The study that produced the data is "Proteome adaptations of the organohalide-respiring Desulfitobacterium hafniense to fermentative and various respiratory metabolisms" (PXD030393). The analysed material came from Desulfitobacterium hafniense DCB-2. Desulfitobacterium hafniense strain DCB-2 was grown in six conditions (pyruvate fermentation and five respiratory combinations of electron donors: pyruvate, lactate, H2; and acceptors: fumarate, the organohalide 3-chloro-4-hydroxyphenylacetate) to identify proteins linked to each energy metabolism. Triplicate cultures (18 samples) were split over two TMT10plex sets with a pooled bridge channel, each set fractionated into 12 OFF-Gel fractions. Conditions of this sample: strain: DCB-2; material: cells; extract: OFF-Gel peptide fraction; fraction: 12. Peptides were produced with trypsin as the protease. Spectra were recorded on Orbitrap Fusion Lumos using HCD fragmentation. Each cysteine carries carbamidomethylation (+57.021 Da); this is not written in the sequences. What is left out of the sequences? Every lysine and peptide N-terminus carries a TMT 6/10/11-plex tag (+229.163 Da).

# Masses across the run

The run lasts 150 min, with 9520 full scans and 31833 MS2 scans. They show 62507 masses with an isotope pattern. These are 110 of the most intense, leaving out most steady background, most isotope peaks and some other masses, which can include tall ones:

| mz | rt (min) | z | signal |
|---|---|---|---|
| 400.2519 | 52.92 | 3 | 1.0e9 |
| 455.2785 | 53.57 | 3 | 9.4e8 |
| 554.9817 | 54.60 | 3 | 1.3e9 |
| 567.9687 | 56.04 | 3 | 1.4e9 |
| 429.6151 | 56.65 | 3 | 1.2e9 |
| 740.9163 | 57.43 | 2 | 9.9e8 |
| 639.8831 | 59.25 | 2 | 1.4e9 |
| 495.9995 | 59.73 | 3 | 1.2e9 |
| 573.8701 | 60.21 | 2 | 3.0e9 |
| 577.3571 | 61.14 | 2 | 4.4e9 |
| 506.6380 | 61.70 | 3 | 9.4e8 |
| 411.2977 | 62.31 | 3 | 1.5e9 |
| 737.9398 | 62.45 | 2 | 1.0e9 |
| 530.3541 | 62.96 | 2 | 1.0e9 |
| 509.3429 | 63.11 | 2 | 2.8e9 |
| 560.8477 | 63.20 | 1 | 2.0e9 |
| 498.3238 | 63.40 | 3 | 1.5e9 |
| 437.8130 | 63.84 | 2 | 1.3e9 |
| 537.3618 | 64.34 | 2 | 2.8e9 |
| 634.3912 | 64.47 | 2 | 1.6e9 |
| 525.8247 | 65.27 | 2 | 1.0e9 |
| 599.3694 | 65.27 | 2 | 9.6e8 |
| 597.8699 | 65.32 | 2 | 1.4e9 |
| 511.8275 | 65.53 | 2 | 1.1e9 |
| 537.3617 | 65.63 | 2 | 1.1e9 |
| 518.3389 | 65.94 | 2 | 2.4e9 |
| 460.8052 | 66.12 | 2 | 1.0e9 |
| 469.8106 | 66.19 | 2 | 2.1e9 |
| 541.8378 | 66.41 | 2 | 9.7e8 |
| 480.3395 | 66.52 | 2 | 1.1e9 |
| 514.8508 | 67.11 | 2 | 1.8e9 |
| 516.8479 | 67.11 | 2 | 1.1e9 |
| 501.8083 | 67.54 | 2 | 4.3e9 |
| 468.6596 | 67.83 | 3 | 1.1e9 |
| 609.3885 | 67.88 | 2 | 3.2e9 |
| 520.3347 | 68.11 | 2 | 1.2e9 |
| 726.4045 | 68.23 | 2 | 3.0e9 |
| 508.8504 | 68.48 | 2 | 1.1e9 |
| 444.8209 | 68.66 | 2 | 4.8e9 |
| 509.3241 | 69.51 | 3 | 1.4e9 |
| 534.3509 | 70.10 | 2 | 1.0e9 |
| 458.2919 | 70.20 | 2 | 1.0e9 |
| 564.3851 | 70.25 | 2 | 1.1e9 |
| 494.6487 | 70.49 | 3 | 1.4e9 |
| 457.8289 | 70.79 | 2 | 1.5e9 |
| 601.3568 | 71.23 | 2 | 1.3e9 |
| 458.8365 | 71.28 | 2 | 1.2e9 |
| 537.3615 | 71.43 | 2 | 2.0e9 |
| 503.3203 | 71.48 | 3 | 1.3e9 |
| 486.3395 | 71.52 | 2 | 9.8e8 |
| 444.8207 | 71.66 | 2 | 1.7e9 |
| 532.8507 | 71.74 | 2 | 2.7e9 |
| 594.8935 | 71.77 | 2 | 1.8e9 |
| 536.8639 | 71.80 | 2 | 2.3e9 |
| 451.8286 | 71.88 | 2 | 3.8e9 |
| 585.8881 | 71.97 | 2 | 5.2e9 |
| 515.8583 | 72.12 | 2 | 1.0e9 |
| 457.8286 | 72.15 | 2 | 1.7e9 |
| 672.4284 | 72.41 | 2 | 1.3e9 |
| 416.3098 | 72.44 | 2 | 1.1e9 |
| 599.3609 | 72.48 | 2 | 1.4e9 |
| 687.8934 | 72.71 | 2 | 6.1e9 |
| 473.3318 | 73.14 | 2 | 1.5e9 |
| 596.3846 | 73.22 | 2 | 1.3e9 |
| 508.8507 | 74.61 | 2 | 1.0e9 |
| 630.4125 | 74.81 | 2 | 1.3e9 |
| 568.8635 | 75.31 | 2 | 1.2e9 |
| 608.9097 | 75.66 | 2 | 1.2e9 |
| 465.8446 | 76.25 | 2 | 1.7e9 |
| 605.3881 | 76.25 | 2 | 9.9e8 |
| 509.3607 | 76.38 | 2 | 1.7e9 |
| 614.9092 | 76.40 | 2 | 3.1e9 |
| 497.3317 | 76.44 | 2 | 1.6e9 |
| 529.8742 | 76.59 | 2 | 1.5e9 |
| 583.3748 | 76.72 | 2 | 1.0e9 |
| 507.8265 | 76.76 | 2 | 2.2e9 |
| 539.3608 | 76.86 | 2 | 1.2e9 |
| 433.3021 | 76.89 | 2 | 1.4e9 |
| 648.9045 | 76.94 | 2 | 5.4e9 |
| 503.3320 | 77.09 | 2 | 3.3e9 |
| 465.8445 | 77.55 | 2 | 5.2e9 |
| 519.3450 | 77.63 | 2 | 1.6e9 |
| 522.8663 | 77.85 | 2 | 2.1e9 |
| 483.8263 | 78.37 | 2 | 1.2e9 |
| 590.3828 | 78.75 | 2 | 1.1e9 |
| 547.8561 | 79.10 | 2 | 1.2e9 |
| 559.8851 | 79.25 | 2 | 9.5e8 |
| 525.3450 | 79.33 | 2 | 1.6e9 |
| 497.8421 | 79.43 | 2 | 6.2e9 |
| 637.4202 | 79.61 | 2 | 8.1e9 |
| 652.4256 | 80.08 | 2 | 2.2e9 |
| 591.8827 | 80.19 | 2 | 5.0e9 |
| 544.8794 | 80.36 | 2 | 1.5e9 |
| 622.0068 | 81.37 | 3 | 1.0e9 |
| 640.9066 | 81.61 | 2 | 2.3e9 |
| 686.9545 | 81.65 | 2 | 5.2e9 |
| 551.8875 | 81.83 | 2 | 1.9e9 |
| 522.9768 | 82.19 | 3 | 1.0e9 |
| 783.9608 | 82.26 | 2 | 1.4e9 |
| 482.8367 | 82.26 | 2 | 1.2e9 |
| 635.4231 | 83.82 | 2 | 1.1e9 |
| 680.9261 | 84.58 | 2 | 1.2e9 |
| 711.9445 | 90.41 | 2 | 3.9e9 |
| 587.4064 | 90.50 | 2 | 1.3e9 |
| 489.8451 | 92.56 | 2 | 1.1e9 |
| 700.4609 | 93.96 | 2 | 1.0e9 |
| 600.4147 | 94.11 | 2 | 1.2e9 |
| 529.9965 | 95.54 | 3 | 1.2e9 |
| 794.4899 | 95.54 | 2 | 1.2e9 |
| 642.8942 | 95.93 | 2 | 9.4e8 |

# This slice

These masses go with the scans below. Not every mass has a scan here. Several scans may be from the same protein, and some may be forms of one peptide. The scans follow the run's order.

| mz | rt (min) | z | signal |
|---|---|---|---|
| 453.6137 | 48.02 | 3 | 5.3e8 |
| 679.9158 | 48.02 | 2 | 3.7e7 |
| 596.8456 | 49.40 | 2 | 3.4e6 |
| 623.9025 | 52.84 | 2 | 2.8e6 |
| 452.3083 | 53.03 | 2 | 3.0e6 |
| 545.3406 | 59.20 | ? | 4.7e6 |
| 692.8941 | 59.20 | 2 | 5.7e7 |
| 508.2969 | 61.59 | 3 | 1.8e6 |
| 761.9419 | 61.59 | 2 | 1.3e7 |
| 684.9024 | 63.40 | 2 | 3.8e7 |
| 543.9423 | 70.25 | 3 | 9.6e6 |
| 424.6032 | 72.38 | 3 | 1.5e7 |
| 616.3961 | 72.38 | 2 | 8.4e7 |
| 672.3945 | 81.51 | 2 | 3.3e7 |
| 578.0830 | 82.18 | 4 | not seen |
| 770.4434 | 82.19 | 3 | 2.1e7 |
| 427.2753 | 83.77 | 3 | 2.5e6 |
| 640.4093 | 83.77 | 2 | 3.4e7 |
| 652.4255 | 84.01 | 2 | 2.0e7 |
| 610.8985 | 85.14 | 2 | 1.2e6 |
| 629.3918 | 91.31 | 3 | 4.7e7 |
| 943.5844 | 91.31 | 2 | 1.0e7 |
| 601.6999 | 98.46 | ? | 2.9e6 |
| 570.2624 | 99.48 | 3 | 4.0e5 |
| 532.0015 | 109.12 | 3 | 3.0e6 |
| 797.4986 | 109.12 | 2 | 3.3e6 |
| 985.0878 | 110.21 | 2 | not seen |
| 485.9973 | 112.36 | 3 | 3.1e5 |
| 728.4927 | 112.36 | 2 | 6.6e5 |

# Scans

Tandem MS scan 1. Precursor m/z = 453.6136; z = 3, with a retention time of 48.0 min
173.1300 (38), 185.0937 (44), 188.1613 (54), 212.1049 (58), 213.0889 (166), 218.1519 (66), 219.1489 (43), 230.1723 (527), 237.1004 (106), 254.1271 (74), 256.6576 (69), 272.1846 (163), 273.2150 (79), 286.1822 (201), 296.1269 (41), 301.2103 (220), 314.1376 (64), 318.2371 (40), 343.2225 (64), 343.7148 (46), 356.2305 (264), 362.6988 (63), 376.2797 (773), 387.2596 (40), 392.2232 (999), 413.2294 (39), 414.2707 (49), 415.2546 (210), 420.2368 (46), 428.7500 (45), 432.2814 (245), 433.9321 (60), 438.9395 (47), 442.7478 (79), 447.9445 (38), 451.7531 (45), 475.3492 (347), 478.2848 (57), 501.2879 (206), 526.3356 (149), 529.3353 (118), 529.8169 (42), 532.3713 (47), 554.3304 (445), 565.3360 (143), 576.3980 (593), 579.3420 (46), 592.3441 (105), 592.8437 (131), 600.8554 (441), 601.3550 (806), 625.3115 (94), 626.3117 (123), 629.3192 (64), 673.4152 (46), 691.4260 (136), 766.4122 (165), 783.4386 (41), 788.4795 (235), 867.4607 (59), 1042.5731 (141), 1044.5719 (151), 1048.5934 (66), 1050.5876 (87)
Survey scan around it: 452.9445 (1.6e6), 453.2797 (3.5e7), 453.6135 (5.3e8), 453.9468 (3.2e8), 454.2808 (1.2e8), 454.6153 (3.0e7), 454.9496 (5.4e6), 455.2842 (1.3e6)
Explained peaks:
| m/z | ion |
|---|---|
| 376.2797 | y1 |
| 475.3492 | y2 |
| 576.3980 | y3 |
| 691.4260 | y4 |
| 788.4795 | y5 |
| 529.8169 | y7++ |
| 301.2103 | b1 |
| 415.2546 | b2 |
| 286.1822 | b3++ |
| 783.4386 | b5 |
| 392.2232 | b5++ |
| 442.7478 | b6++ |
| 673.4152 | y4-H2O |
| 554.3304 | b3-NH3 |
| 766.4122 | b5-NH3 |
| 867.4607 | b6-NH3 |
| 273.2150 | a1 |
| 387.2596 | a2 |
| 185.0937 | internal PD-CO |
| 213.0889 | internal PD |
| 296.1269 | internal PDT-H2O |
| 314.1376 | internal PDT |
| 230.1723 | intact tag |
Peptide: ANRPDTVK - 0.99

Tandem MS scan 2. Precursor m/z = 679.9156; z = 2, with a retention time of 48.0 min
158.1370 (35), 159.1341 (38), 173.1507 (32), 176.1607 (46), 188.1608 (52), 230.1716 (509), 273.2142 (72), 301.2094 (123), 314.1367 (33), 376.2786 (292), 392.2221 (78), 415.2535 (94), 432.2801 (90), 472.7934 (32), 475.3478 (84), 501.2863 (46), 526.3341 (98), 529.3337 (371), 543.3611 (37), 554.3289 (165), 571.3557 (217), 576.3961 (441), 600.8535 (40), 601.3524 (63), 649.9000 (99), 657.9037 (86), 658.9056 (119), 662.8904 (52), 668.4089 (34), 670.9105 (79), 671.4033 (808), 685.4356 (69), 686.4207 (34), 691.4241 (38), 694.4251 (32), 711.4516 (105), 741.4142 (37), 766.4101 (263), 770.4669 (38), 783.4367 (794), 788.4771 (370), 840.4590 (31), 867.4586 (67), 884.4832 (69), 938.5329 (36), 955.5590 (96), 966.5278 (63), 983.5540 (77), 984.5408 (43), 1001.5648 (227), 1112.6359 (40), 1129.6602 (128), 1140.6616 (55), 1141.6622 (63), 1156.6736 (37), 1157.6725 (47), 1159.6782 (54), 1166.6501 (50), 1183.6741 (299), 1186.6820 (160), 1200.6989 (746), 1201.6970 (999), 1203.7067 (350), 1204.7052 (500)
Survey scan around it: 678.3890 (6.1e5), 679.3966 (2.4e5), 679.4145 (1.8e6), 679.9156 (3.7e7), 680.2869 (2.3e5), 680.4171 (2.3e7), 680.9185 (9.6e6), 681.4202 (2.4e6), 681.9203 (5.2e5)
The same neutral mass as scan 1, at another charge and at about the same time. Recurring here: scan 1's b2, b5, b5++, y1, y2, y3, y4 and y5.
Explained peaks:
| m/z | ion |
|---|---|
| 376.2786 | y1 |
| 475.3478 | y2 |
| 576.3961 | y3 |
| 691.4241 | y4 |
| 788.4771 | y5 |
| 472.7934 | y6++ |
| 301.2094 | b1 |
| 415.2535 | b2 |
| 571.3557 | b3 |
| 668.4089 | b4 |
| 783.4367 | b5 |
| 392.2221 | b5++ |
| 884.4832 | b6 |
| 983.5540 | b7 |
| 770.4669 | y5-H2O |
| 554.3289 | b3-NH3 |
| 766.4101 | b5-NH3 |
| 867.4586 | b6-NH3 |
| 966.5278 | b7-NH3 |
| 273.2142 | a1 |
| 543.3611 | a3 |
| 955.5590 | a7 |
| 670.9105 | p-H2O++ |
| 671.4033 | p-NH3++ |
| 314.1367 | internal PDT |
| 230.1716 | intact tag |
Peptide: ANRPDTVK - 0.99

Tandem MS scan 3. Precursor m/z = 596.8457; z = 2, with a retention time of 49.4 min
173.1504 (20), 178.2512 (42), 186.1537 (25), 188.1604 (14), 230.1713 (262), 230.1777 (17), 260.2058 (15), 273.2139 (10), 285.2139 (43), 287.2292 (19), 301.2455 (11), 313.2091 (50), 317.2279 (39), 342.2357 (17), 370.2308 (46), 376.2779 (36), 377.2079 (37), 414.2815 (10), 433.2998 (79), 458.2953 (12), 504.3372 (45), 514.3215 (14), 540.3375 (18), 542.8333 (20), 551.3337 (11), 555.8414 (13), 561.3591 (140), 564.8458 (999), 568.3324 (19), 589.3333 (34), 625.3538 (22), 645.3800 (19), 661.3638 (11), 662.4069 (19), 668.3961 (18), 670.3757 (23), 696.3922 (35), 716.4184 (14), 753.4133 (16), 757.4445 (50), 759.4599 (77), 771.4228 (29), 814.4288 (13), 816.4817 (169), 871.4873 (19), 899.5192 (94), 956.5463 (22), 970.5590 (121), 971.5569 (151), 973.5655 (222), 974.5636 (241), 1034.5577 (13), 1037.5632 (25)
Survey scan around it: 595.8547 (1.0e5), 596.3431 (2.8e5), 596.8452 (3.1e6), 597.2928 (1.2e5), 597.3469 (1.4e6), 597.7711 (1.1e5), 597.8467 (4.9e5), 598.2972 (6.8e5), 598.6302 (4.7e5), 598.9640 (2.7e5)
Explained peaks:
| m/z | ion |
|---|---|
| 759.4599 | y6 |
| 816.4817 | y7 |
| 377.2079 | b1 |
| 661.3638 | b4 |
| 370.2308 | b2-CH4SO |
| 564.8458 | p-CH4SO++ |
| 230.1713 | intact tag |
Peptide: M[+15.9949]GINMLIR - 0.30

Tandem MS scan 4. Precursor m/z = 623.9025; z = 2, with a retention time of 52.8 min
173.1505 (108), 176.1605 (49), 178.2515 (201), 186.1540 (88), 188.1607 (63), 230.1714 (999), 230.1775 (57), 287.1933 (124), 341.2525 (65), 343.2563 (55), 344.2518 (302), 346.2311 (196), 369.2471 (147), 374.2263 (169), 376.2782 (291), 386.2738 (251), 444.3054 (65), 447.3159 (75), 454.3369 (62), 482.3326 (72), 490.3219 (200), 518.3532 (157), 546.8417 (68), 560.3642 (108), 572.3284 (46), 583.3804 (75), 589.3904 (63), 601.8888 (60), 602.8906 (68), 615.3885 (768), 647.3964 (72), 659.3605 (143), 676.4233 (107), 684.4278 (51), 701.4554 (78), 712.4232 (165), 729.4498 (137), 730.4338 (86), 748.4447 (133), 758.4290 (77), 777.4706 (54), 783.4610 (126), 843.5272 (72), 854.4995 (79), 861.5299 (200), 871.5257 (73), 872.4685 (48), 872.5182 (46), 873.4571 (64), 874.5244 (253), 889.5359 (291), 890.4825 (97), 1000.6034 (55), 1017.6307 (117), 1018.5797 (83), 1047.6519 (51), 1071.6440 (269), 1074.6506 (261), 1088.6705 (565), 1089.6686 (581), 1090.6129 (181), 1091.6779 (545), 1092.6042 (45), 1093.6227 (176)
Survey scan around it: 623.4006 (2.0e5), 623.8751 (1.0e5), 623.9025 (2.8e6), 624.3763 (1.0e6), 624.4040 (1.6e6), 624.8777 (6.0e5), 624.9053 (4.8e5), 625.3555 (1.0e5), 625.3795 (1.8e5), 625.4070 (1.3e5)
Explained peaks:
| m/z | ion |
|---|---|
| 376.2782 | y1 |
| 447.3159 | y2 |
| 518.3532 | y3 |
| 647.3964 | y4 |
| 748.4447 | y5 |
| 861.5299 | y6 |
| 386.2738 | b1 |
| 729.4498 | b4 |
| 871.5257 | b6 |
| 730.4338 | y5-H2O |
| 843.5272 | y6-H2O |
| 482.3326 | b2-NH3 |
| 583.3804 | b3-NH3 |
| 712.4232 | b4-NH3 |
| 783.4610 | b5-NH3 |
| 854.4995 | b6-NH3 |
| 701.4554 | a4 |
| 615.3885 | p-NH3++ |
| 230.1714 | intact tag |
Peptide: RITEAAK - 0.99

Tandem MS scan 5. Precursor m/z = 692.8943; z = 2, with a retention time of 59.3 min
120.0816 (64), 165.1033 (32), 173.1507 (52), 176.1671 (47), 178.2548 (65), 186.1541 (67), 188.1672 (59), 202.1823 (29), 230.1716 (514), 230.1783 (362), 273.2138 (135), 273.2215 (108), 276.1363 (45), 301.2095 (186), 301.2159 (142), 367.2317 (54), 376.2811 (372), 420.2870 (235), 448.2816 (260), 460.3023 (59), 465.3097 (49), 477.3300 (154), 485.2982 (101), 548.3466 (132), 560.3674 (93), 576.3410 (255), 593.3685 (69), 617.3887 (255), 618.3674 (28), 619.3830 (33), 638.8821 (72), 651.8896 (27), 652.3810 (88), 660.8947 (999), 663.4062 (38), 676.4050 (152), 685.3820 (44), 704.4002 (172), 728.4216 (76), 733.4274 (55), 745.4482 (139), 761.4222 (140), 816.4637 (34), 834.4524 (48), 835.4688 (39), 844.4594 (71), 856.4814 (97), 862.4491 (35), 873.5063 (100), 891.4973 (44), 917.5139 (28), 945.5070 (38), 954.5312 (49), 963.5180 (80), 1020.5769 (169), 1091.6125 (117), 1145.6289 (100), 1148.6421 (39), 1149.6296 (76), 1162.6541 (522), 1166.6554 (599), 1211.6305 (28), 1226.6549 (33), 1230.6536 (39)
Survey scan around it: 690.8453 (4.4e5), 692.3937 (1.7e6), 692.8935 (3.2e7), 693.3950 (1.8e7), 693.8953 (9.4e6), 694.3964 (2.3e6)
Explained peaks:
| m/z | ion |
|---|---|
| 376.2811 | y1 |
| 477.3300 | y2 |
| 301.2095 | b1 |
| 448.2816 | b2 |
| 576.3410 | b3 |
| 704.4002 | b4 |
| 761.4222 | b5 |
| 460.3023 | y2-NH3 |
| 560.3674 | y3-CH4SO |
| 617.3887 | y4-CH4SO |
| 745.4482 | y5-CH4SO |
| 873.5063 | y6-CH4SO |
| 1020.5769 | y7-CH4SO |
| 844.4594 | b6-CH4SO |
| 945.5070 | b7-CH4SO |
| 273.2138 | a1 |
| 420.2870 | a2 |
| 548.3466 | a3 |
| 676.4050 | a4 |
| 733.4274 | a5 |
| 660.8947 | p-CH4SO++ |
| 120.0816 | immonium F |
| 230.1716 | intact tag |
Peptide: AFQQGM[+15.9949]TK - 0.99

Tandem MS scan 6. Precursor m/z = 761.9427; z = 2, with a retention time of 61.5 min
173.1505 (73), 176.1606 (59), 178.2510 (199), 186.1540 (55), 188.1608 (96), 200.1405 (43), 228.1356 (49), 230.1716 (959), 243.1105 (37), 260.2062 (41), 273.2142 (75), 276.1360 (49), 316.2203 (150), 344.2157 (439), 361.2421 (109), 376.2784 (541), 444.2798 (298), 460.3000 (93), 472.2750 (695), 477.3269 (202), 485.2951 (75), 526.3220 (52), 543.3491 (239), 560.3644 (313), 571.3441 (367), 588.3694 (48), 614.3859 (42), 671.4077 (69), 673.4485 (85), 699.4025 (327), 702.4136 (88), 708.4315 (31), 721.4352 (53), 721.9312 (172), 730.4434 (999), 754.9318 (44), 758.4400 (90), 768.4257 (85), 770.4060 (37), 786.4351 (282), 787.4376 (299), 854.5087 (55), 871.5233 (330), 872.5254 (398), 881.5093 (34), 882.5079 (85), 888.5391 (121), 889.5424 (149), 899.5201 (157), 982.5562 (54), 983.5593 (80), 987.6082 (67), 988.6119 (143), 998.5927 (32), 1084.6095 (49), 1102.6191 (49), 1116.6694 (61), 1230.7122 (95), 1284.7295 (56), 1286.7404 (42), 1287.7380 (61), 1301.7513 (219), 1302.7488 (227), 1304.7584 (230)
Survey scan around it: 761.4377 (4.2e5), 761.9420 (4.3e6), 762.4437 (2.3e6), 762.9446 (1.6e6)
Explained peaks:
| m/z | ion |
|---|---|
| 376.2784 | y1 |
| 477.3269 | y2 |
| 344.2157 | b1 |
| 472.2750 | b2 |
| 571.3441 | b3 |
| 699.4025 | b4 |
| 786.4351 | b5 |
| 899.5201 | b6 |
| 460.3000 | y2-NH3 |
| 560.3644 | y3-CH4SO |
| 673.4485 | y4-CH4SO |
| 888.5391 | y6-CH4SO |
| 987.6082 | y7-CH4SO |
| 768.4257 | b5-H2O |
| 881.5093 | b6-H2O |
| 982.5562 | b7-CH4SO |
| 316.2203 | a1 |
| 444.2798 | a2 |
| 543.3491 | a3 |
| 671.4077 | a4 |
| 758.4400 | a5 |
| 871.5233 | a6 |
| 230.1716 | intact tag |
Peptide: NQVQSIM[+15.9949]TK - 0.99

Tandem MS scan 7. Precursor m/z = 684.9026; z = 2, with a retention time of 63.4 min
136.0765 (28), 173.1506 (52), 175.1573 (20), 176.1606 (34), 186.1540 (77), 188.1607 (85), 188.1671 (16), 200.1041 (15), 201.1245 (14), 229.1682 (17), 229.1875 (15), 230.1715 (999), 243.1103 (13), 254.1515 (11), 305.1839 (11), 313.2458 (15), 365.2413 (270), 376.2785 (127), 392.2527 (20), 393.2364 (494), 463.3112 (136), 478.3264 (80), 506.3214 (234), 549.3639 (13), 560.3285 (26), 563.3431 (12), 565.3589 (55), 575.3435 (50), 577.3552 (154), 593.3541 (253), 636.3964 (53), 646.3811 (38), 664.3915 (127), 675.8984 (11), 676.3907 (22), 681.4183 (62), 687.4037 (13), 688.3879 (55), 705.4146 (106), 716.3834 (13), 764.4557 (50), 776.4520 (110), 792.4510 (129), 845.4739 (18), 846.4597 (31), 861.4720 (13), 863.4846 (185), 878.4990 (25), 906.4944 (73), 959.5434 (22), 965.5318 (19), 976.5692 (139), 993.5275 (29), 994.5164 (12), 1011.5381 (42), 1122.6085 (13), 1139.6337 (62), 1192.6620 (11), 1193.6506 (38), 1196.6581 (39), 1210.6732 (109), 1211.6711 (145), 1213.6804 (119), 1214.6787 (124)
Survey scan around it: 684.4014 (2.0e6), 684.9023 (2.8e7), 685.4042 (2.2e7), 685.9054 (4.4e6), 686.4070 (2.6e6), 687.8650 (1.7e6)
Explained peaks:
| m/z | ion |
|---|---|
| 376.2785 | y1 |
| 463.3112 | y2 |
| 577.3552 | y3 |
| 705.4146 | y4 |
| 776.4520 | y5 |
| 863.4846 | y6 |
| 976.5692 | y7 |
| 393.2364 | b1 |
| 506.3214 | b2 |
| 593.3541 | b3 |
| 664.3915 | b4 |
| 792.4510 | b5 |
| 906.4944 | b6 |
| 993.5275 | b7 |
| 560.3285 | y3-NH3 |
| 687.4037 | y4-H2O |
| 688.3879 | y4-NH3 |
| 845.4739 | y6-H2O |
| 846.4597 | y6-NH3 |
| 959.5434 | y7-NH3 |
| 575.3435 | b3-H2O |
| 646.3811 | b4-H2O |
| 365.2413 | a1 |
| 478.3264 | a2 |
| 565.3589 | a3 |
| 636.3964 | a4 |
| 764.4557 | a5 |
| 878.4990 | a6 |
| 965.5318 | a7 |
| 675.8984 | p-H2O++ |
| 676.3907 | p-NH3++ |
| 200.1041 | internal AQ |
| 201.1245 | internal LS |
| 243.1103 | internal QN |
| 136.0765 | immonium Y |
| 230.1715 | intact tag |
Peptide: YLSAQNSK - 0.99

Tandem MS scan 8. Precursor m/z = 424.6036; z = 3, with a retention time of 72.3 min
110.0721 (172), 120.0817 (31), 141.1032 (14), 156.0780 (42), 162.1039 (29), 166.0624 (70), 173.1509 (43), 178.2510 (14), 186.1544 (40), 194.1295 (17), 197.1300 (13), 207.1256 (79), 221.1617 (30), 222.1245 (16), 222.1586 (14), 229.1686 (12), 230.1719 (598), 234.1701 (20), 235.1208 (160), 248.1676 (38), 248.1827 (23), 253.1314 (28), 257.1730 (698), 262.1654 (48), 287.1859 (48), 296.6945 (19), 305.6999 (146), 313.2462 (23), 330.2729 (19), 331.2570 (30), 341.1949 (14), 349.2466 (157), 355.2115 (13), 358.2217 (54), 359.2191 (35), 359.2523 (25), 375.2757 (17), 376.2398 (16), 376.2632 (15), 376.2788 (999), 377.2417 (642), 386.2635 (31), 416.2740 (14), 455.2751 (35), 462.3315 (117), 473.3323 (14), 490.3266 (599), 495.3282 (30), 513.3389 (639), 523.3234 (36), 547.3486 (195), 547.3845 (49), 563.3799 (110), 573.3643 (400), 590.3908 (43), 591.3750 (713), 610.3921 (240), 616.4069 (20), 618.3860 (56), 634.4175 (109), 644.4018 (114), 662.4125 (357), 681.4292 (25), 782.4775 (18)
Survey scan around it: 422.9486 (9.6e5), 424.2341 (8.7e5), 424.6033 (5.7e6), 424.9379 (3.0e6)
Explained peaks:
| m/z | ion |
|---|---|
| 376.2788 | y1 |
| 473.3323 | y2 |
| 610.3921 | y3 |
| 305.6999 | y3++ |
| 681.4292 | y4 |
| 782.4775 | y5 |
| 377.2417 | b1 |
| 490.3266 | b2 |
| 591.3750 | b3 |
| 662.4125 | b4 |
| 359.2523 | y1-NH3 |
| 573.3643 | b3-H2O |
| 644.4018 | b4-H2O |
| 349.2466 | a1 |
| 462.3315 | a2 |
| 563.3799 | a3 |
| 634.4175 | a4 |
| 207.1256 | internal HP-CO |
| 235.1208 | internal HP |
| 110.0721 | immonium H |
| 120.0817 | immonium F |
| 230.1719 | intact tag |
Peptide: FLTAHPK - 0.75

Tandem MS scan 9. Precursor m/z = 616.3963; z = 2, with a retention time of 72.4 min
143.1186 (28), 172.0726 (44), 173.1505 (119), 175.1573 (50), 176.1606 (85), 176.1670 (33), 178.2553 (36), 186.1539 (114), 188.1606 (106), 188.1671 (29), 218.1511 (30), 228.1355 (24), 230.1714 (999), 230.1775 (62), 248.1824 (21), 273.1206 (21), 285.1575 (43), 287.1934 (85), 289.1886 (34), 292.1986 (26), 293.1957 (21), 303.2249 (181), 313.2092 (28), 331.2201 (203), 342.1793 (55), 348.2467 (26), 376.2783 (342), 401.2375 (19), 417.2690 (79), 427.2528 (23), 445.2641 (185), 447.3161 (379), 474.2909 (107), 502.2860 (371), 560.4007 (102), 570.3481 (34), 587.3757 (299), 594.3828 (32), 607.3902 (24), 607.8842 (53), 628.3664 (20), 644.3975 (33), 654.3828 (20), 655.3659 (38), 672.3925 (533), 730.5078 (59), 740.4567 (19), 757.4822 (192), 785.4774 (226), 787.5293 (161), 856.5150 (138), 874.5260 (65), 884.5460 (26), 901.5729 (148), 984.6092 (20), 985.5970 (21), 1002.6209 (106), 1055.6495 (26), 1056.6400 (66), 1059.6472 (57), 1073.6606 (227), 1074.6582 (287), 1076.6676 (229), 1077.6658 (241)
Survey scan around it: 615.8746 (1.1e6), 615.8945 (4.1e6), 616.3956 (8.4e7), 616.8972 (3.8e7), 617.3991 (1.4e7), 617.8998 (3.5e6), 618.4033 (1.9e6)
Explained peaks:
| m/z | ion |
|---|---|
| 376.2783 | y1 |
| 447.3161 | y2 |
| 560.4007 | y3 |
| 730.5078 | y5 |
| 787.5293 | y6 |
| 901.5729 | y7 |
| 331.2201 | b1 |
| 445.2641 | b2 |
| 502.2860 | b3 |
| 672.3925 | b5 |
| 785.4774 | b6 |
| 856.5150 | b7 |
| 884.5460 | y7-NH3 |
| 427.2528 | b2-H2O |
| 654.3828 | b5-H2O |
| 655.3659 | b5-NH3 |
| 303.2249 | a1 |
| 417.2690 | a2 |
| 474.2909 | a3 |
| 644.3975 | a5 |
| 757.4822 | a6 |
| 607.3902 | p-H2O++ |
| 607.8842 | p-NH3++ |
| 172.0726 | internal NG |
| 228.1355 | internal GLG |
| 285.1575 | internal NGL |
| 342.1793 | internal NGLG |
| 230.1714 | intact tag |
Peptide: TNGLGIAK - 0.99

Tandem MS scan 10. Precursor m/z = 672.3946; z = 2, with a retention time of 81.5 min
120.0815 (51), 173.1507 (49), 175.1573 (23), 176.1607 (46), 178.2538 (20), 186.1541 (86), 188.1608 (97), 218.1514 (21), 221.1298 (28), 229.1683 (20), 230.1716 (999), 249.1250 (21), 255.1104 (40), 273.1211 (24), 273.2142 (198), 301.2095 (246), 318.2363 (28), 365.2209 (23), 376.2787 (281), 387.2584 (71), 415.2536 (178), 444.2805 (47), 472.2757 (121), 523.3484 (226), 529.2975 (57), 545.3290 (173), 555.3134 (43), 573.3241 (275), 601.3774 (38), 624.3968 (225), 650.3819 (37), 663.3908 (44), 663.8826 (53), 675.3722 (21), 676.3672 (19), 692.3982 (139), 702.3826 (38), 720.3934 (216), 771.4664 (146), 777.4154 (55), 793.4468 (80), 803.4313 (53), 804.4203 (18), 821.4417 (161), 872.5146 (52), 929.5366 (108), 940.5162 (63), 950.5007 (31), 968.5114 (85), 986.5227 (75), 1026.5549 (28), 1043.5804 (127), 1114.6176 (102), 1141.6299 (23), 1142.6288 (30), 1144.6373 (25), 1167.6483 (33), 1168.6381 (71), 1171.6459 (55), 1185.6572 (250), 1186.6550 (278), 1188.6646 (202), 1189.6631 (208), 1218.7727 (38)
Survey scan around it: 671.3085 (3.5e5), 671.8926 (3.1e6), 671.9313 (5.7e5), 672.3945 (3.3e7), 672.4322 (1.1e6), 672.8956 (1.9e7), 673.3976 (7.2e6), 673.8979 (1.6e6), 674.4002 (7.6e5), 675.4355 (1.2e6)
Explained peaks:
| m/z | ion |
|---|---|
| 376.2787 | y1 |
| 523.3484 | y2 |
| 624.3968 | y3 |
| 771.4664 | y4 |
| 872.5146 | y5 |
| 929.5366 | y6 |
| 1043.5804 | y7 |
| 301.2095 | b1 |
| 415.2536 | b2 |
| 472.2757 | b3 |
| 573.3241 | b4 |
| 720.3934 | b5 |
| 821.4417 | b6 |
| 968.5114 | b7 |
| 1026.5549 | y7-NH3 |
| 555.3134 | b4-H2O |
| 702.3826 | b5-H2O |
| 803.4313 | b6-H2O |
| 804.4203 | b6-NH3 |
| 950.5007 | b7-H2O |
| 273.2142 | a1 |
| 387.2584 | a2 |
| 444.2805 | a3 |
| 545.3290 | a4 |
| 692.3982 | a5 |
| 793.4468 | a6 |
| 940.5162 | a7 |
| 663.3908 | p-H2O++ |
| 663.8826 | p-NH3++ |
| 221.1298 | internal TF-CO |
| 249.1250 | internal TF |
| 255.1104 | internal NGT-H2O |
| 273.1211 | internal NGT |
| 120.0815 | immonium F |
| 230.1716 | intact tag |
Peptide: ANGTFTFK - 0.99

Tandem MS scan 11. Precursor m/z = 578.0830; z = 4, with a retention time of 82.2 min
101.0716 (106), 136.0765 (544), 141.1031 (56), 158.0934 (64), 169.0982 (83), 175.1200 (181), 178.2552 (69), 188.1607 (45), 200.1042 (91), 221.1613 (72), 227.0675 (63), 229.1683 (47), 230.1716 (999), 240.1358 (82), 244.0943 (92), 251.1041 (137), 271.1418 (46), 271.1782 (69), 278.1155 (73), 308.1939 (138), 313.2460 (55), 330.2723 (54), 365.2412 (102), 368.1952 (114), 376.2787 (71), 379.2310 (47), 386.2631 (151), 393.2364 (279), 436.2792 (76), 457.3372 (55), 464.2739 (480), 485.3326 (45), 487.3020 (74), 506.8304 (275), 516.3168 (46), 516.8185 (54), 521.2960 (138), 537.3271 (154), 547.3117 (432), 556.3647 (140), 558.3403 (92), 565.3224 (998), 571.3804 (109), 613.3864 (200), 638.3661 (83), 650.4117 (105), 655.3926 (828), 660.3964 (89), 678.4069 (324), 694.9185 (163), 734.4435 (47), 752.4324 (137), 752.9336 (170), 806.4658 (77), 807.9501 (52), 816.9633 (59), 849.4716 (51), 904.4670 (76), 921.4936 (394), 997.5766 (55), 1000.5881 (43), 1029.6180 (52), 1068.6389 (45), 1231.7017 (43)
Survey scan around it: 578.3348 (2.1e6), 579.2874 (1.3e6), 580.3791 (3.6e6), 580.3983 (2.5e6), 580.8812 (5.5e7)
Explained peaks:
| m/z | ion |
|---|---|
| 175.1200 | y1 |
| 487.3020 | y4 |
| 558.3403 | y5 |
| 655.3926 | y6 |
| 506.8304 | y7++ |
| 556.3647 | y8++ |
| 613.3864 | y9++ |
| 694.9185 | y10++ |
| 752.4324 | y11++ |
| 393.2364 | b1 |
| 464.2739 | b2 |
| 565.3224 | b3 |
| 678.4069 | b4 |
| 806.4658 | b5 |
| 921.4936 | b6 |
| 158.0934 | y1-NH3 |
| 271.1782 | y2-NH3 |
| 638.3661 | y6-NH3 |
| 807.9501 | y12-NH3++ |
| 547.3117 | b3-H2O |
| 660.3964 | b4-H2O |
| 904.4670 | b6-NH3 |
| 365.2412 | a1 |
| 436.2792 | a2 |
| 537.3271 | a3 |
| 650.4117 | a4 |
| 141.1031 | internal PA-CO |
| 169.0982 | internal PA |
| 200.1042 | internal AQ |
| 240.1358 | internal PAA |
| 244.0943 | internal QD |
| 271.1418 | internal AAQ |
| 278.1155 | internal YN |
| 368.1952 | internal PAAQ |
| 457.3372 | internal VK |
| 571.3804 | internal NVK |
| 734.4435 | internal YNVK |
| 101.0716 | immonium Q |
| 136.0765 | immonium Y |
| 230.1716 | intact tag |
| 752.9336 | y11++ iso1 |
Peptide: YATLQDYNVKPAAQIR - 0.99

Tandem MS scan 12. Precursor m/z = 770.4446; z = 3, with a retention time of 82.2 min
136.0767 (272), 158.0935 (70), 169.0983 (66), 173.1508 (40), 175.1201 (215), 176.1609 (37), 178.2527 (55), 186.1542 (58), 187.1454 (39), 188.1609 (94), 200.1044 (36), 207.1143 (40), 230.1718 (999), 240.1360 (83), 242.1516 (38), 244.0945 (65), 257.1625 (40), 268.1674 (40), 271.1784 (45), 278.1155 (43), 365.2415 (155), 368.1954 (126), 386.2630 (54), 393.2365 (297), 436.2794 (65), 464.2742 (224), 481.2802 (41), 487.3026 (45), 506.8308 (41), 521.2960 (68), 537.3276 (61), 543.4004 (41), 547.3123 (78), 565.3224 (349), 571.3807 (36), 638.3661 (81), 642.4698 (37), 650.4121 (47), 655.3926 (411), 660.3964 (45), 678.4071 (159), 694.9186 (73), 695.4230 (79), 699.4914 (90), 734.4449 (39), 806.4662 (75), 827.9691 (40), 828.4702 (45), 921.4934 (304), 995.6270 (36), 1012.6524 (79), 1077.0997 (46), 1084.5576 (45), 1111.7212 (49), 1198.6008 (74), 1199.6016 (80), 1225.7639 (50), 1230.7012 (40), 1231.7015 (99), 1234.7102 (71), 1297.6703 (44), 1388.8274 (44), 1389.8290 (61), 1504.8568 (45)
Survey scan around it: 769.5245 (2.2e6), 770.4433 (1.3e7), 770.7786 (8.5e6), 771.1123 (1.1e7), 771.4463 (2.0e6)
Same neutral mass as scan 11, at another charge and at about the same time. The peaks in common include scan 11's b4, b5, b6, y1, y4, y6, y7++ and y10++.
Explained peaks:
| m/z | ion |
|---|---|
| 175.1201 | y1 |
| 487.3026 | y4 |
| 655.3926 | y6 |
| 1012.6524 | y7 |
| 506.8308 | y7++ |
| 1111.7212 | y8 |
| 1225.7639 | y9 |
| 1388.8274 | y10 |
| 694.9186 | y10++ |
| 393.2365 | b1 |
| 464.2742 | b2 |
| 565.3224 | b3 |
| 678.4071 | b4 |
| 806.4662 | b5 |
| 921.4934 | b6 |
| 1084.5576 | b7 |
| 1198.6008 | b8 |
| 1297.6703 | b9 |
| 827.9691 | b10++ |
| 158.0935 | y1-NH3 |
| 271.1784 | y2-NH3 |
| 638.3661 | y6-NH3 |
| 995.6270 | y7-NH3 |
| 547.3123 | b3-H2O |
| 660.3964 | b4-H2O |
| 365.2415 | a1 |
| 436.2794 | a2 |
| 537.3276 | a3 |
| 650.4121 | a4 |
| 169.0983 | internal PA |
| 200.1044 | internal AQ |
| 240.1360 | internal PAA |
| 242.1516 | internal LQ |
| 244.0945 | internal QD |
| 278.1155 | internal YN |
| 368.1954 | internal PAAQ |
| 481.2802 | internal PAAQI |
| 571.3807 | internal NVK |
| 734.4449 | internal YNVK |
| 136.0767 | immonium Y |
| 230.1718 | intact tag |
| 695.4230 | y10++ iso1 |
| 828.4702 | b10++ iso1 |
| 1199.6016 | b8 iso1 |
| 1389.8290 | y10 iso1 |
Peptide: YATLQDYNVKPAAQIR - 0.99

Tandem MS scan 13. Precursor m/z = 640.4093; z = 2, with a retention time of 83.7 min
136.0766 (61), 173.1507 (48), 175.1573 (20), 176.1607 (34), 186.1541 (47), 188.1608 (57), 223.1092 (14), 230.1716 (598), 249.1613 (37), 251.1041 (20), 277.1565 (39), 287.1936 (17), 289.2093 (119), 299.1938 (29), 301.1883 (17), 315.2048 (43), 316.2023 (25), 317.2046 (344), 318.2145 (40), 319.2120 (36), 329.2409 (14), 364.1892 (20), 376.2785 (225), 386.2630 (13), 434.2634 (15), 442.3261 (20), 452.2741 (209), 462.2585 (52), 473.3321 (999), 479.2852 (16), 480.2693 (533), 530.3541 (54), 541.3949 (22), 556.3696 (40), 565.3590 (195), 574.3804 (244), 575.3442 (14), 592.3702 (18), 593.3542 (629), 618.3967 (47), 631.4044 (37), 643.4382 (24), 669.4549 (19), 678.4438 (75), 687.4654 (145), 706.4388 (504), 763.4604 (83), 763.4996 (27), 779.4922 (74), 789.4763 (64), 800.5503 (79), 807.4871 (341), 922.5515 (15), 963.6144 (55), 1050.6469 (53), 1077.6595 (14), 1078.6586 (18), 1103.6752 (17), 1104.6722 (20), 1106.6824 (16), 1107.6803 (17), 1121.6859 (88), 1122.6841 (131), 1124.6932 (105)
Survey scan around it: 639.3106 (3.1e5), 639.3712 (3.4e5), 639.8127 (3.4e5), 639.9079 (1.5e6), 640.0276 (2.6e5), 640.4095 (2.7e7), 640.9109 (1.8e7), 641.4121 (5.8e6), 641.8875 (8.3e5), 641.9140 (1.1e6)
Explained peaks:
| m/z | ion |
|---|---|
| 376.2785 | y1 |
| 473.3321 | y2 |
| 574.3804 | y3 |
| 687.4654 | y4 |
| 800.5503 | y5 |
| 963.6144 | y6 |
| 317.2046 | b1 |
| 480.2693 | b2 |
| 593.3542 | b3 |
| 706.4388 | b4 |
| 807.4871 | b5 |
| 556.3696 | y3-H2O |
| 669.4549 | y4-H2O |
| 462.2585 | b2-H2O |
| 575.3442 | b3-H2O |
| 789.4763 | b5-H2O |
| 289.2093 | a1 |
| 452.2741 | a2 |
| 565.3590 | a3 |
| 678.4438 | a4 |
| 779.4922 | a5 |
| 631.4044 | p-H2O++ |
| 249.1613 | internal YL-CO |
| 277.1565 | internal YL |
| 136.0766 | immonium Y |
| 230.1716 | intact tag |
Peptide: SYLLTPK - 0.99

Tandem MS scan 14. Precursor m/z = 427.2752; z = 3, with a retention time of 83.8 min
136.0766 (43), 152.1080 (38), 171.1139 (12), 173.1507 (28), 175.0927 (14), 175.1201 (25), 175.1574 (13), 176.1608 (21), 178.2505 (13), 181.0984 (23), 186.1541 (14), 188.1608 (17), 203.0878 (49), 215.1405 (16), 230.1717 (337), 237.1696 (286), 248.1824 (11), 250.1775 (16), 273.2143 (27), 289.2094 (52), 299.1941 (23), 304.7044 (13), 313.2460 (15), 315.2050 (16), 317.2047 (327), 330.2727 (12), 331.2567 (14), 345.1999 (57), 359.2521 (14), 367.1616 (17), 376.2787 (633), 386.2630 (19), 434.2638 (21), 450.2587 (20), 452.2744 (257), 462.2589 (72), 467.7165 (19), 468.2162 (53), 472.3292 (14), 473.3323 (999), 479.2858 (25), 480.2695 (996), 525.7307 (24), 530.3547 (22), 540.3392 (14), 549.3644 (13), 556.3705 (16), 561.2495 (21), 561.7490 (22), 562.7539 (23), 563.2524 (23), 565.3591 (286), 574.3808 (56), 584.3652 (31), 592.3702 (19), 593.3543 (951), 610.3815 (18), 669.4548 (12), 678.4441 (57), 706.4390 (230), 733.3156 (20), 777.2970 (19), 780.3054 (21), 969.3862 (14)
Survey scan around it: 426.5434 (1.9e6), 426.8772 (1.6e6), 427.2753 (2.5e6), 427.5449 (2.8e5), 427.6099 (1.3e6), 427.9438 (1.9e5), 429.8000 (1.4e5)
The same neutral mass as scan 13, in a different charge state and at about the same time. The peaks in common include that scan's b1, b2, b3, b4, y1, y2 and y3.
Explained peaks:
| m/z | ion |
|---|---|
| 376.2787 | y1 |
| 473.3323 | y2 |
| 237.1696 | y2++ |
| 574.3808 | y3 |
| 317.2047 | b1 |
| 480.2695 | b2 |
| 593.3543 | b3 |
| 706.4390 | b4 |
| 359.2521 | y1-NH3 |
| 556.3705 | y3-H2O |
| 669.4548 | y4-H2O |
| 462.2589 | b2-H2O |
| 289.2094 | a1 |
| 452.2744 | a2 |
| 565.3591 | a3 |
| 678.4441 | a4 |
| 215.1405 | internal LT |
| 136.0766 | immonium Y |
| 230.1717 | intact tag |
Peptide: SYLLTPK - 0.99

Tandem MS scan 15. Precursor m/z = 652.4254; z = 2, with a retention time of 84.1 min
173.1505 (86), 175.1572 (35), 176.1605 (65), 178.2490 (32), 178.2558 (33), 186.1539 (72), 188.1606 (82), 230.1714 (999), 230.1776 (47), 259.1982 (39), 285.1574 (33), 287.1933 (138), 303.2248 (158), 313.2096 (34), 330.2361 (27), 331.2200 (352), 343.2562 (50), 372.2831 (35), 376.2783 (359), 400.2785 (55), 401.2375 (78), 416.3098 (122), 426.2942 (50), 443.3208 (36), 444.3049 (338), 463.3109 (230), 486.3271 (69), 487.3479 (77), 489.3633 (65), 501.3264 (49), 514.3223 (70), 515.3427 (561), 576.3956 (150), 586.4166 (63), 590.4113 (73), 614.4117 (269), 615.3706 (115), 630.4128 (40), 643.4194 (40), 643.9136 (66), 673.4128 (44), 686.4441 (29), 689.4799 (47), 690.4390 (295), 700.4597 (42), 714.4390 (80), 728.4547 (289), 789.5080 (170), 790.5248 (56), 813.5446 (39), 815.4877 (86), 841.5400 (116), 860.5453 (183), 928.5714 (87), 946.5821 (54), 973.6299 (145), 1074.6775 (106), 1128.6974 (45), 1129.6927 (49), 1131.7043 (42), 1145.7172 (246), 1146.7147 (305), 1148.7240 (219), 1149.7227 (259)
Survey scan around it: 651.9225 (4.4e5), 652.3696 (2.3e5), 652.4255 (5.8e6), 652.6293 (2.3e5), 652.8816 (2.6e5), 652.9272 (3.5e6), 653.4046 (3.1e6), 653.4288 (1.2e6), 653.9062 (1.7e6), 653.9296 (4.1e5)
Explained peaks:
| m/z | ion |
|---|---|
| 376.2783 | y1 |
| 463.3109 | y2 |
| 576.3956 | y3 |
| 690.4390 | y4 |
| 789.5080 | y5 |
| 860.5453 | y6 |
| 973.6299 | y7 |
| 331.2200 | b1 |
| 444.3049 | b2 |
| 515.3427 | b3 |
| 614.4117 | b4 |
| 728.4547 | b5 |
| 841.5400 | b6 |
| 928.5714 | b7 |
| 673.4128 | y4-NH3 |
| 426.2942 | b2-H2O |
| 303.2248 | a1 |
| 416.3098 | a2 |
| 487.3479 | a3 |
| 586.4166 | a4 |
| 700.4597 | a5 |
| 813.5446 | a6 |
| 643.4194 | p-H2O++ |
| 643.9136 | p-NH3++ |
| 285.1574 | internal AVN |
| 230.1714 | intact tag |
Peptide: TLAVNLSK - 0.99

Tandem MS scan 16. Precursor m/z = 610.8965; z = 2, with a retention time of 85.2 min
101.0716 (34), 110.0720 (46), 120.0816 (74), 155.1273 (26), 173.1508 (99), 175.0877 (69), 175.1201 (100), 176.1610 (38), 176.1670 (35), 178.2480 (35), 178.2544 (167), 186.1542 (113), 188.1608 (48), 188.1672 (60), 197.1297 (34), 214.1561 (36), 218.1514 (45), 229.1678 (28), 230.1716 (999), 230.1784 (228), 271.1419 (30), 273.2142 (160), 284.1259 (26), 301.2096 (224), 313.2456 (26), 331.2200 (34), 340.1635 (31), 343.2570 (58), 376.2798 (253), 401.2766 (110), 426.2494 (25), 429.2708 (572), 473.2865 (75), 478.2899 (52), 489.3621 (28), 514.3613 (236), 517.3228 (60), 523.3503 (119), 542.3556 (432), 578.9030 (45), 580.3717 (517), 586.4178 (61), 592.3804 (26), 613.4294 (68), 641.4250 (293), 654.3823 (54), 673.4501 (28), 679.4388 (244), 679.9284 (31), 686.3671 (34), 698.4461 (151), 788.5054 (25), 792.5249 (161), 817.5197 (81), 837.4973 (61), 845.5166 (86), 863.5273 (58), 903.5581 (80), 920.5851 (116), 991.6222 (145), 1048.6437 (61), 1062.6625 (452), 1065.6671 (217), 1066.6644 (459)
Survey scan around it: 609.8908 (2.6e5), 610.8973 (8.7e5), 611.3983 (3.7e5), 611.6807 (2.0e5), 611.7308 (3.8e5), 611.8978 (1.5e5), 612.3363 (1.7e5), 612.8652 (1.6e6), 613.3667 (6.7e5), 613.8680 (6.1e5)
Explained peaks:
| m/z | ion |
|---|---|
| 376.2798 | y1 |
| 523.3503 | y2 |
| 580.3717 | y3 |
| 679.4388 | y4 |
| 792.5249 | y5 |
| 920.5851 | y6 |
| 301.2096 | b1 |
| 429.2708 | b2 |
| 542.3556 | b3 |
| 641.4250 | b4 |
| 698.4461 | b5 |
| 845.5166 | b6 |
| 903.5581 | y6-NH3 |
| 273.2142 | a1 |
| 401.2766 | a2 |
| 514.3613 | a3 |
| 613.4294 | a4 |
| 817.5197 | a6 |
| 101.0716 | immonium Q |
| 120.0816 | immonium F |
| 230.1716 | intact tag |
Peptide: AQLVGFK - 0.99

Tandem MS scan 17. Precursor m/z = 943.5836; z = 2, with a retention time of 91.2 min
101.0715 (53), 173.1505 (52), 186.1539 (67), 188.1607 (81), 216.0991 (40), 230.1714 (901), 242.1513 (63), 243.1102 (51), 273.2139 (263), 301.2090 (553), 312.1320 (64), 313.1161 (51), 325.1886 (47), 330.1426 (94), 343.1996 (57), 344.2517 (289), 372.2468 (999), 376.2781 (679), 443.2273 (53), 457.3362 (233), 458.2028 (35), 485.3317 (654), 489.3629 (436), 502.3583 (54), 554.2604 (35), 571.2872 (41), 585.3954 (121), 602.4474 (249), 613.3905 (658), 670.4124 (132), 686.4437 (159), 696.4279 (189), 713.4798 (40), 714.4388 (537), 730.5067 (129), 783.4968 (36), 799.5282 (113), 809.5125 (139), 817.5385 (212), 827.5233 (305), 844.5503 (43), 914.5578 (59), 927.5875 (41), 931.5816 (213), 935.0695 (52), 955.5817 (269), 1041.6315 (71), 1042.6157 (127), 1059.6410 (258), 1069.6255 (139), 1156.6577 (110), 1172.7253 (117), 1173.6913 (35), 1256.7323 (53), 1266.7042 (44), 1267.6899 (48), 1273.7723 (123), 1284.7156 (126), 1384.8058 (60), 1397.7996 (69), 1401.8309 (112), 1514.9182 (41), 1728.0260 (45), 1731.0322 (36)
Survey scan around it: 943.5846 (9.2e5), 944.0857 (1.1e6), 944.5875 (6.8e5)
Explained peaks:
| m/z | ion |
|---|---|
| 376.2781 | y1 |
| 489.3629 | y2 |
| 602.4474 | y3 |
| 730.5067 | y4 |
| 817.5385 | y5 |
| 931.5816 | y6 |
| 1059.6410 | y7 |
| 1172.7253 | y8 |
| 1273.7723 | y9 |
| 1401.8309 | y10 |
| 1514.9182 | y11 |
| 301.2090 | b1 |
| 372.2468 | b2 |
| 485.3317 | b3 |
| 613.3905 | b4 |
| 714.4388 | b5 |
| 827.5233 | b6 |
| 955.5817 | b7 |
| 1069.6255 | b8 |
| 1156.6577 | b9 |
| 1284.7156 | b10 |
| 1397.7996 | b11 |
| 713.4798 | y4-NH3 |
| 799.5282 | y5-H2O |
| 914.5578 | y6-NH3 |
| 1041.6315 | y7-H2O |
| 1042.6157 | y7-NH3 |
| 1384.8058 | y10-NH3 |
| 696.4279 | b5-H2O |
| 809.5125 | b6-H2O |
| 1266.7042 | b10-H2O |
| 1267.6899 | b10-NH3 |
| 273.2139 | a1 |
| 344.2517 | a2 |
| 457.3362 | a3 |
| 585.3954 | a4 |
| 686.4437 | a5 |
| 927.5875 | a7 |
| 935.0695 | p-NH3++ |
| 216.0991 | internal SQ |
| 242.1513 | internal IQ |
| 243.1102 | internal QN |
| 312.1320 | internal QNS-H2O |
| 325.1886 | internal IQT-H2O |
| 330.1426 | internal QNS |
| 343.1996 | internal IQT |
| 443.2273 | internal IQNS |
| 458.2028 | internal QNSQ |
| 101.0715 | immonium Q |
| 230.1714 | intact tag |
Peptide: AAIQTIQNSQLLK - 0.99

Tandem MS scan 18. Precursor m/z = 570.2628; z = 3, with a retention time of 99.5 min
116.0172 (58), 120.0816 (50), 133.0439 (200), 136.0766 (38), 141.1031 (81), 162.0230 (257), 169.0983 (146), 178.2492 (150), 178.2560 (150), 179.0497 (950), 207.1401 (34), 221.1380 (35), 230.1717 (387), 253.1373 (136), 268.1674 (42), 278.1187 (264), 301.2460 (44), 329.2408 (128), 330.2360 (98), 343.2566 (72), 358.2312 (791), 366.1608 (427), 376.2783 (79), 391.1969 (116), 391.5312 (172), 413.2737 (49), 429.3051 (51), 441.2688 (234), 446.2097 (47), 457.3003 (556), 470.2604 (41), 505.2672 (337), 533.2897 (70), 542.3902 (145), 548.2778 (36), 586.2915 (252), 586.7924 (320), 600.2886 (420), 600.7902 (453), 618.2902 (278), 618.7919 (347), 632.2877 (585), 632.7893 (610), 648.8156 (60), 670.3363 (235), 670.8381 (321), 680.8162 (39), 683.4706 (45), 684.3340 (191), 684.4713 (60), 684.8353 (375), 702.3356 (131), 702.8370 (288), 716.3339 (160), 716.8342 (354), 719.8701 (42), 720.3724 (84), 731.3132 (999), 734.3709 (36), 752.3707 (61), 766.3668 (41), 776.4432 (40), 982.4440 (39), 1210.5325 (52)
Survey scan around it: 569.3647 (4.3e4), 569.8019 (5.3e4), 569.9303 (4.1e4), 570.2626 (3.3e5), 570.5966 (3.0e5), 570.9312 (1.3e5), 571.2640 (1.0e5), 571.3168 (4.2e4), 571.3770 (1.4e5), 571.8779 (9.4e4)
Explained peaks: no ion series assigned
Peptide: no reliable match

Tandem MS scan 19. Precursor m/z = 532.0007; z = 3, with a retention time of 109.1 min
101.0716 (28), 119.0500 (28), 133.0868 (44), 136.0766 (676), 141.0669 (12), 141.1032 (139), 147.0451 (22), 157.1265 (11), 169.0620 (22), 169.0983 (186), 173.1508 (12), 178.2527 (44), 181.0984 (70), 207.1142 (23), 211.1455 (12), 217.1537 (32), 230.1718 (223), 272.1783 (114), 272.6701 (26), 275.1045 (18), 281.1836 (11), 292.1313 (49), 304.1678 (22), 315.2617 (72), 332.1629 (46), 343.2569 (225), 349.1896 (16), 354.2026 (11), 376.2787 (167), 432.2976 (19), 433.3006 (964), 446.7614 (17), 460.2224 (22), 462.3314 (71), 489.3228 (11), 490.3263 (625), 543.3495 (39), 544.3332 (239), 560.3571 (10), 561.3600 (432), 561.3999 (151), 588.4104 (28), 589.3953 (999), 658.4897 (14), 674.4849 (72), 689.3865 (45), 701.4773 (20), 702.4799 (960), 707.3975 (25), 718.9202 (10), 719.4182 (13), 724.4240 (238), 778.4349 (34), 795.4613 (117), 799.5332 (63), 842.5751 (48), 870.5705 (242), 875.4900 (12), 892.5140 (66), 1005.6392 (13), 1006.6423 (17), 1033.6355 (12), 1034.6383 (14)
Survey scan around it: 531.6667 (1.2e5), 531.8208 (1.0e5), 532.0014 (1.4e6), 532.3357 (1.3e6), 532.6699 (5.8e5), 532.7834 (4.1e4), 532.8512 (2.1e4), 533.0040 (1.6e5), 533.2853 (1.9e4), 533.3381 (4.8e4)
Explained peaks:
| m/z | ion |
|---|---|
| 376.2787 | y1 |
| 433.3006 | y2 |
| 217.1537 | y2++ |
| 561.3600 | y3 |
| 281.1836 | y3++ |
| 724.4240 | y4 |
| 795.4613 | y5 |
| 892.5140 | y6 |
| 446.7614 | y6++ |
| 343.2569 | b1 |
| 490.3263 | b2 |
| 589.3953 | b3 |
| 702.4799 | b4 |
| 799.5332 | b5 |
| 870.5705 | b6 |
| 1033.6355 | b7 |
| 543.3495 | y3-H2O |
| 544.3332 | y3-NH3 |
| 272.6701 | y3-NH3++ |
| 707.3975 | y4-NH3 |
| 354.2026 | y4-NH3++ |
| 778.4349 | y5-NH3 |
| 875.4900 | y6-NH3 |
| 315.2617 | a1 |
| 462.3314 | a2 |
| 561.3999 | a3 |
| 674.4849 | a4 |
| 842.5751 | a6 |
| 1005.6392 | a7 |
| 141.1032 | internal PA-CO |
| 169.0983 | internal PA |
| 211.1455 | internal LP |
| 292.1313 | internal YQ |
| 332.1629 | internal PAY |
| 460.2224 | internal PAYQ |
| 101.0716 | immonium Q |
| 136.0766 | immonium Y |
| 230.1718 | intact tag |
| 1034.6383 | b7 iso1 |
Peptide: LFVLPAYQGK - 0.99

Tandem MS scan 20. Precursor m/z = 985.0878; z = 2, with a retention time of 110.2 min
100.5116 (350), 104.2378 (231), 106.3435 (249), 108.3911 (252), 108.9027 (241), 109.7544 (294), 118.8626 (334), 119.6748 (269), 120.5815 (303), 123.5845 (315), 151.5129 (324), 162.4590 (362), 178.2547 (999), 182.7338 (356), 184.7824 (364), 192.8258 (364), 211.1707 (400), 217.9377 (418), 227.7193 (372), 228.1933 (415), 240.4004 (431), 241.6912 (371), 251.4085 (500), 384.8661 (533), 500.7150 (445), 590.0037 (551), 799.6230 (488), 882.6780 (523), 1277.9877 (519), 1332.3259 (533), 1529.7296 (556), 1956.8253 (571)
Explained peaks: no ion series assigned
Peptide: no reliable match

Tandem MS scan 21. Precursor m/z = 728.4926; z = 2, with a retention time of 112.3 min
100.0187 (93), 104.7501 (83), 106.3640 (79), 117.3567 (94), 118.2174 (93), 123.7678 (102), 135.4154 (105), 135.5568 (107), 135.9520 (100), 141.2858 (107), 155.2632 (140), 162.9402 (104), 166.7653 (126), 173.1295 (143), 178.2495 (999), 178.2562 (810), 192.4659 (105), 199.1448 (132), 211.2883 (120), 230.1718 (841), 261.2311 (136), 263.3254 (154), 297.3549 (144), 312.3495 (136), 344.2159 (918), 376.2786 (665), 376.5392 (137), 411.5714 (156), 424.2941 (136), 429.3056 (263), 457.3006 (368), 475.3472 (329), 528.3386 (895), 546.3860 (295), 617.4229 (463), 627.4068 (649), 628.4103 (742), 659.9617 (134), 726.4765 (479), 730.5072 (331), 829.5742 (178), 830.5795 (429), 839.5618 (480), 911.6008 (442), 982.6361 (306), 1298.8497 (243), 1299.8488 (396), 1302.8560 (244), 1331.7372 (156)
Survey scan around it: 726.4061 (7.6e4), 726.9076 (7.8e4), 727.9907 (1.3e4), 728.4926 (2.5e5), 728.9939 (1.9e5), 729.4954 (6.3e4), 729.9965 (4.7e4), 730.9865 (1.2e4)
Explained peaks:
| m/z | ion |
|---|---|
| 376.2786 | y1 |
| 475.3472 | y2 |
| 546.3860 | y3 |
| 617.4229 | y4 |
| 730.5072 | y5 |
| 829.5742 | y6 |
| 344.2159 | b1 |
| 457.3006 | b2 |
| 528.3386 | b3 |
| 627.4068 | b4 |
| 726.4765 | b5 |
| 839.5618 | b6 |
| 429.3056 | a2 |
| 199.1448 | internal VV |
| 230.1718 | intact tag |
Peptide: NLAVVLAAVK - 0.99

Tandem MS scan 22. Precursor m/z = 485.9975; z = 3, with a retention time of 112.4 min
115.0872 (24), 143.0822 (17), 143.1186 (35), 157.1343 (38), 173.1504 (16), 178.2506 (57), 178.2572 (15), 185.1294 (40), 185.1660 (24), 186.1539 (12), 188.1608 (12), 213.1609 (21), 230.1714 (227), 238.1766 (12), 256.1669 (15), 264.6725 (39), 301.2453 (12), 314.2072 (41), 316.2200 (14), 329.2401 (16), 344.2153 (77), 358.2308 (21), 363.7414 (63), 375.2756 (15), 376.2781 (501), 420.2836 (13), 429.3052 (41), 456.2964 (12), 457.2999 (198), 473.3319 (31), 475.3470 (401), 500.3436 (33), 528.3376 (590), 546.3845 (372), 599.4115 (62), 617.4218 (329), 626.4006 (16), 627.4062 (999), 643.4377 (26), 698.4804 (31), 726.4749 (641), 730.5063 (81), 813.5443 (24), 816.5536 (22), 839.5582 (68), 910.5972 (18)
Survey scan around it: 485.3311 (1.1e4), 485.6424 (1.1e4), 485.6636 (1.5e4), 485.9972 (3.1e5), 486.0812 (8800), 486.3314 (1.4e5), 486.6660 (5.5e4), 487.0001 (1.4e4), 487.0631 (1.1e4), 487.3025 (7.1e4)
Same neutral mass as scan 21, in a different charge state and at about the same time. Recurring here: that scan's b4, b5, b6, y1, y2, y3, y4 and y5.
Explained peaks:
| m/z | ion |
|---|---|
| 376.2781 | y1 |
| 475.3470 | y2 |
| 238.1766 | y2++ |
| 546.3845 | y3 |
| 617.4218 | y4 |
| 730.5063 | y5 |
| 500.3436 | y8++ |
| 344.2153 | b1 |
| 457.2999 | b2 |
| 528.3376 | b3 |
| 627.4062 | b4 |
| 726.4749 | b5 |
| 839.5582 | b6 |
| 910.5972 | b7 |
| 599.4115 | y4-H2O |
| 316.2200 | a1 |
| 429.3052 | a2 |
| 698.4804 | a5 |
| 115.0872 | internal AA-CO |
| 143.0822 | internal AA |
| 157.1343 | internal LA-CO |
| 185.1294 | internal LA |
| 185.1660 | internal VL-CO |
| 213.1609 | internal VL |
| 256.1669 | internal LAA |
| 230.1714 | intact tag |
Peptide: NLAVVLAAVK - 0.99

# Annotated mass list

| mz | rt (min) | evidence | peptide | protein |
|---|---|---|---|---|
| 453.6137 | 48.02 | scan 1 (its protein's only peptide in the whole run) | ANRPDTVK | GatB/YqeY domain-containing protein (B8FUM6) (rests on one peptide) |
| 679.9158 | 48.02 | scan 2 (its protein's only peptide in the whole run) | ANRPDTVK | GatB/YqeY domain-containing protein (B8FUM6) (rests on one peptide) |
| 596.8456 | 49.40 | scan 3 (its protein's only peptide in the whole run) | M[+15.9949]GINMLIR (only a guess) | Stage III sporulation protein AA (B8FQ73), if the peptide is right (rests on one peptide) |
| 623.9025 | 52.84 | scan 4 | RITEAAK | Aspartate ammonia-lyase (B8FVF8) |
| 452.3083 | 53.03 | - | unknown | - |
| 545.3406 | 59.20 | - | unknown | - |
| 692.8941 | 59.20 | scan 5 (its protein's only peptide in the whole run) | AFQQGM[+15.9949]TK | Cobalamin B12-binding domain protein (B8FVZ8) (rests on one peptide) |
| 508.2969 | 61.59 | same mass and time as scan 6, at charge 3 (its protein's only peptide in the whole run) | NQVQSIM[+15.9949]TK | Uncharacterized protein (B8FW93) (rests on one peptide) |
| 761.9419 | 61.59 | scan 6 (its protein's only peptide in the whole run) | NQVQSIM[+15.9949]TK | Uncharacterized protein (B8FW93) (rests on one peptide) |
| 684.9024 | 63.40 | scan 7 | YLSAQNSK | Outer membrane efflux protein (B8FWI3) |
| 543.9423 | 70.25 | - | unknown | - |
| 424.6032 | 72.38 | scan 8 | FLTAHPK (uncertain) | - |
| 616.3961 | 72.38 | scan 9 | TNGLGIAK | Outer membrane efflux protein (B8FWI3) |
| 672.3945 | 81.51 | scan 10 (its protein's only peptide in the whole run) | ANGTFTFK | YdjI (B8G040) (rests on one peptide) |
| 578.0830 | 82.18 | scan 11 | YATLQDYNVKPAAQIR | Outer membrane efflux protein (B8FWI3) |
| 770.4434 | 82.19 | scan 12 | YATLQDYNVKPAAQIR | Outer membrane efflux protein (B8FWI3) |
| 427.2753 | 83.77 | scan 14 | SYLLTPK | Outer membrane efflux protein (B8FWI3) |
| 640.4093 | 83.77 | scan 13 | SYLLTPK | Outer membrane efflux protein (B8FWI3) |
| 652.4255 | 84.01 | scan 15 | TLAVNLSK | Aspartate ammonia-lyase (B8FVF8) |
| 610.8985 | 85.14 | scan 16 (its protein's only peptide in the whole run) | AQLVGFK | Major facilitator superfamily MFS_1 (B8FVY2) (rests on one peptide) |
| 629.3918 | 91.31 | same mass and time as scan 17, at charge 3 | AAIQTIQNSQLLK | Outer membrane efflux protein (B8FWI3) |
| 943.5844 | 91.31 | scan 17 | AAIQTIQNSQLLK | Outer membrane efflux protein (B8FWI3) |
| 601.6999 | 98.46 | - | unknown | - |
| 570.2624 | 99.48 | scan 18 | unknown | - |
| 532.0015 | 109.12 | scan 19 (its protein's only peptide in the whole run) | LFVLPAYQGK | GCN5-related N-acetyltransferase (B8FS49) (rests on one peptide) |
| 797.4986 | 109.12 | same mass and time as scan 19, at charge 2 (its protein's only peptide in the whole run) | LFVLPAYQGK | GCN5-related N-acetyltransferase (B8FS49) (rests on one peptide) |
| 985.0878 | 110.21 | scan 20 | unknown | - |
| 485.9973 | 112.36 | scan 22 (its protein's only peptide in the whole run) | NLAVVLAAVK | Oxidoreductase domain protein (B8FRW3) (rests on one peptide) |
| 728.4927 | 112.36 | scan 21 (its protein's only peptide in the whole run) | NLAVVLAAVK | Oxidoreductase domain protein (B8FRW3) (rests on one peptide) |

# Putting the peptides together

- Scans 4 and 15: 2 peptides of Aspartate ammonia-lyase (Dhaf_4355, B8FVF8). These scans cover residues 210-216 and 279-286 of its 474 residues.
- Scans 7, 9, 11, 12, 13, 14 and 17: 5 peptides of Outer membrane efflux protein (Dhaf_4480, B8FWI3). These scans cover residues 36-56, 87-93, 176-183 and 202-217 of its 372 residues.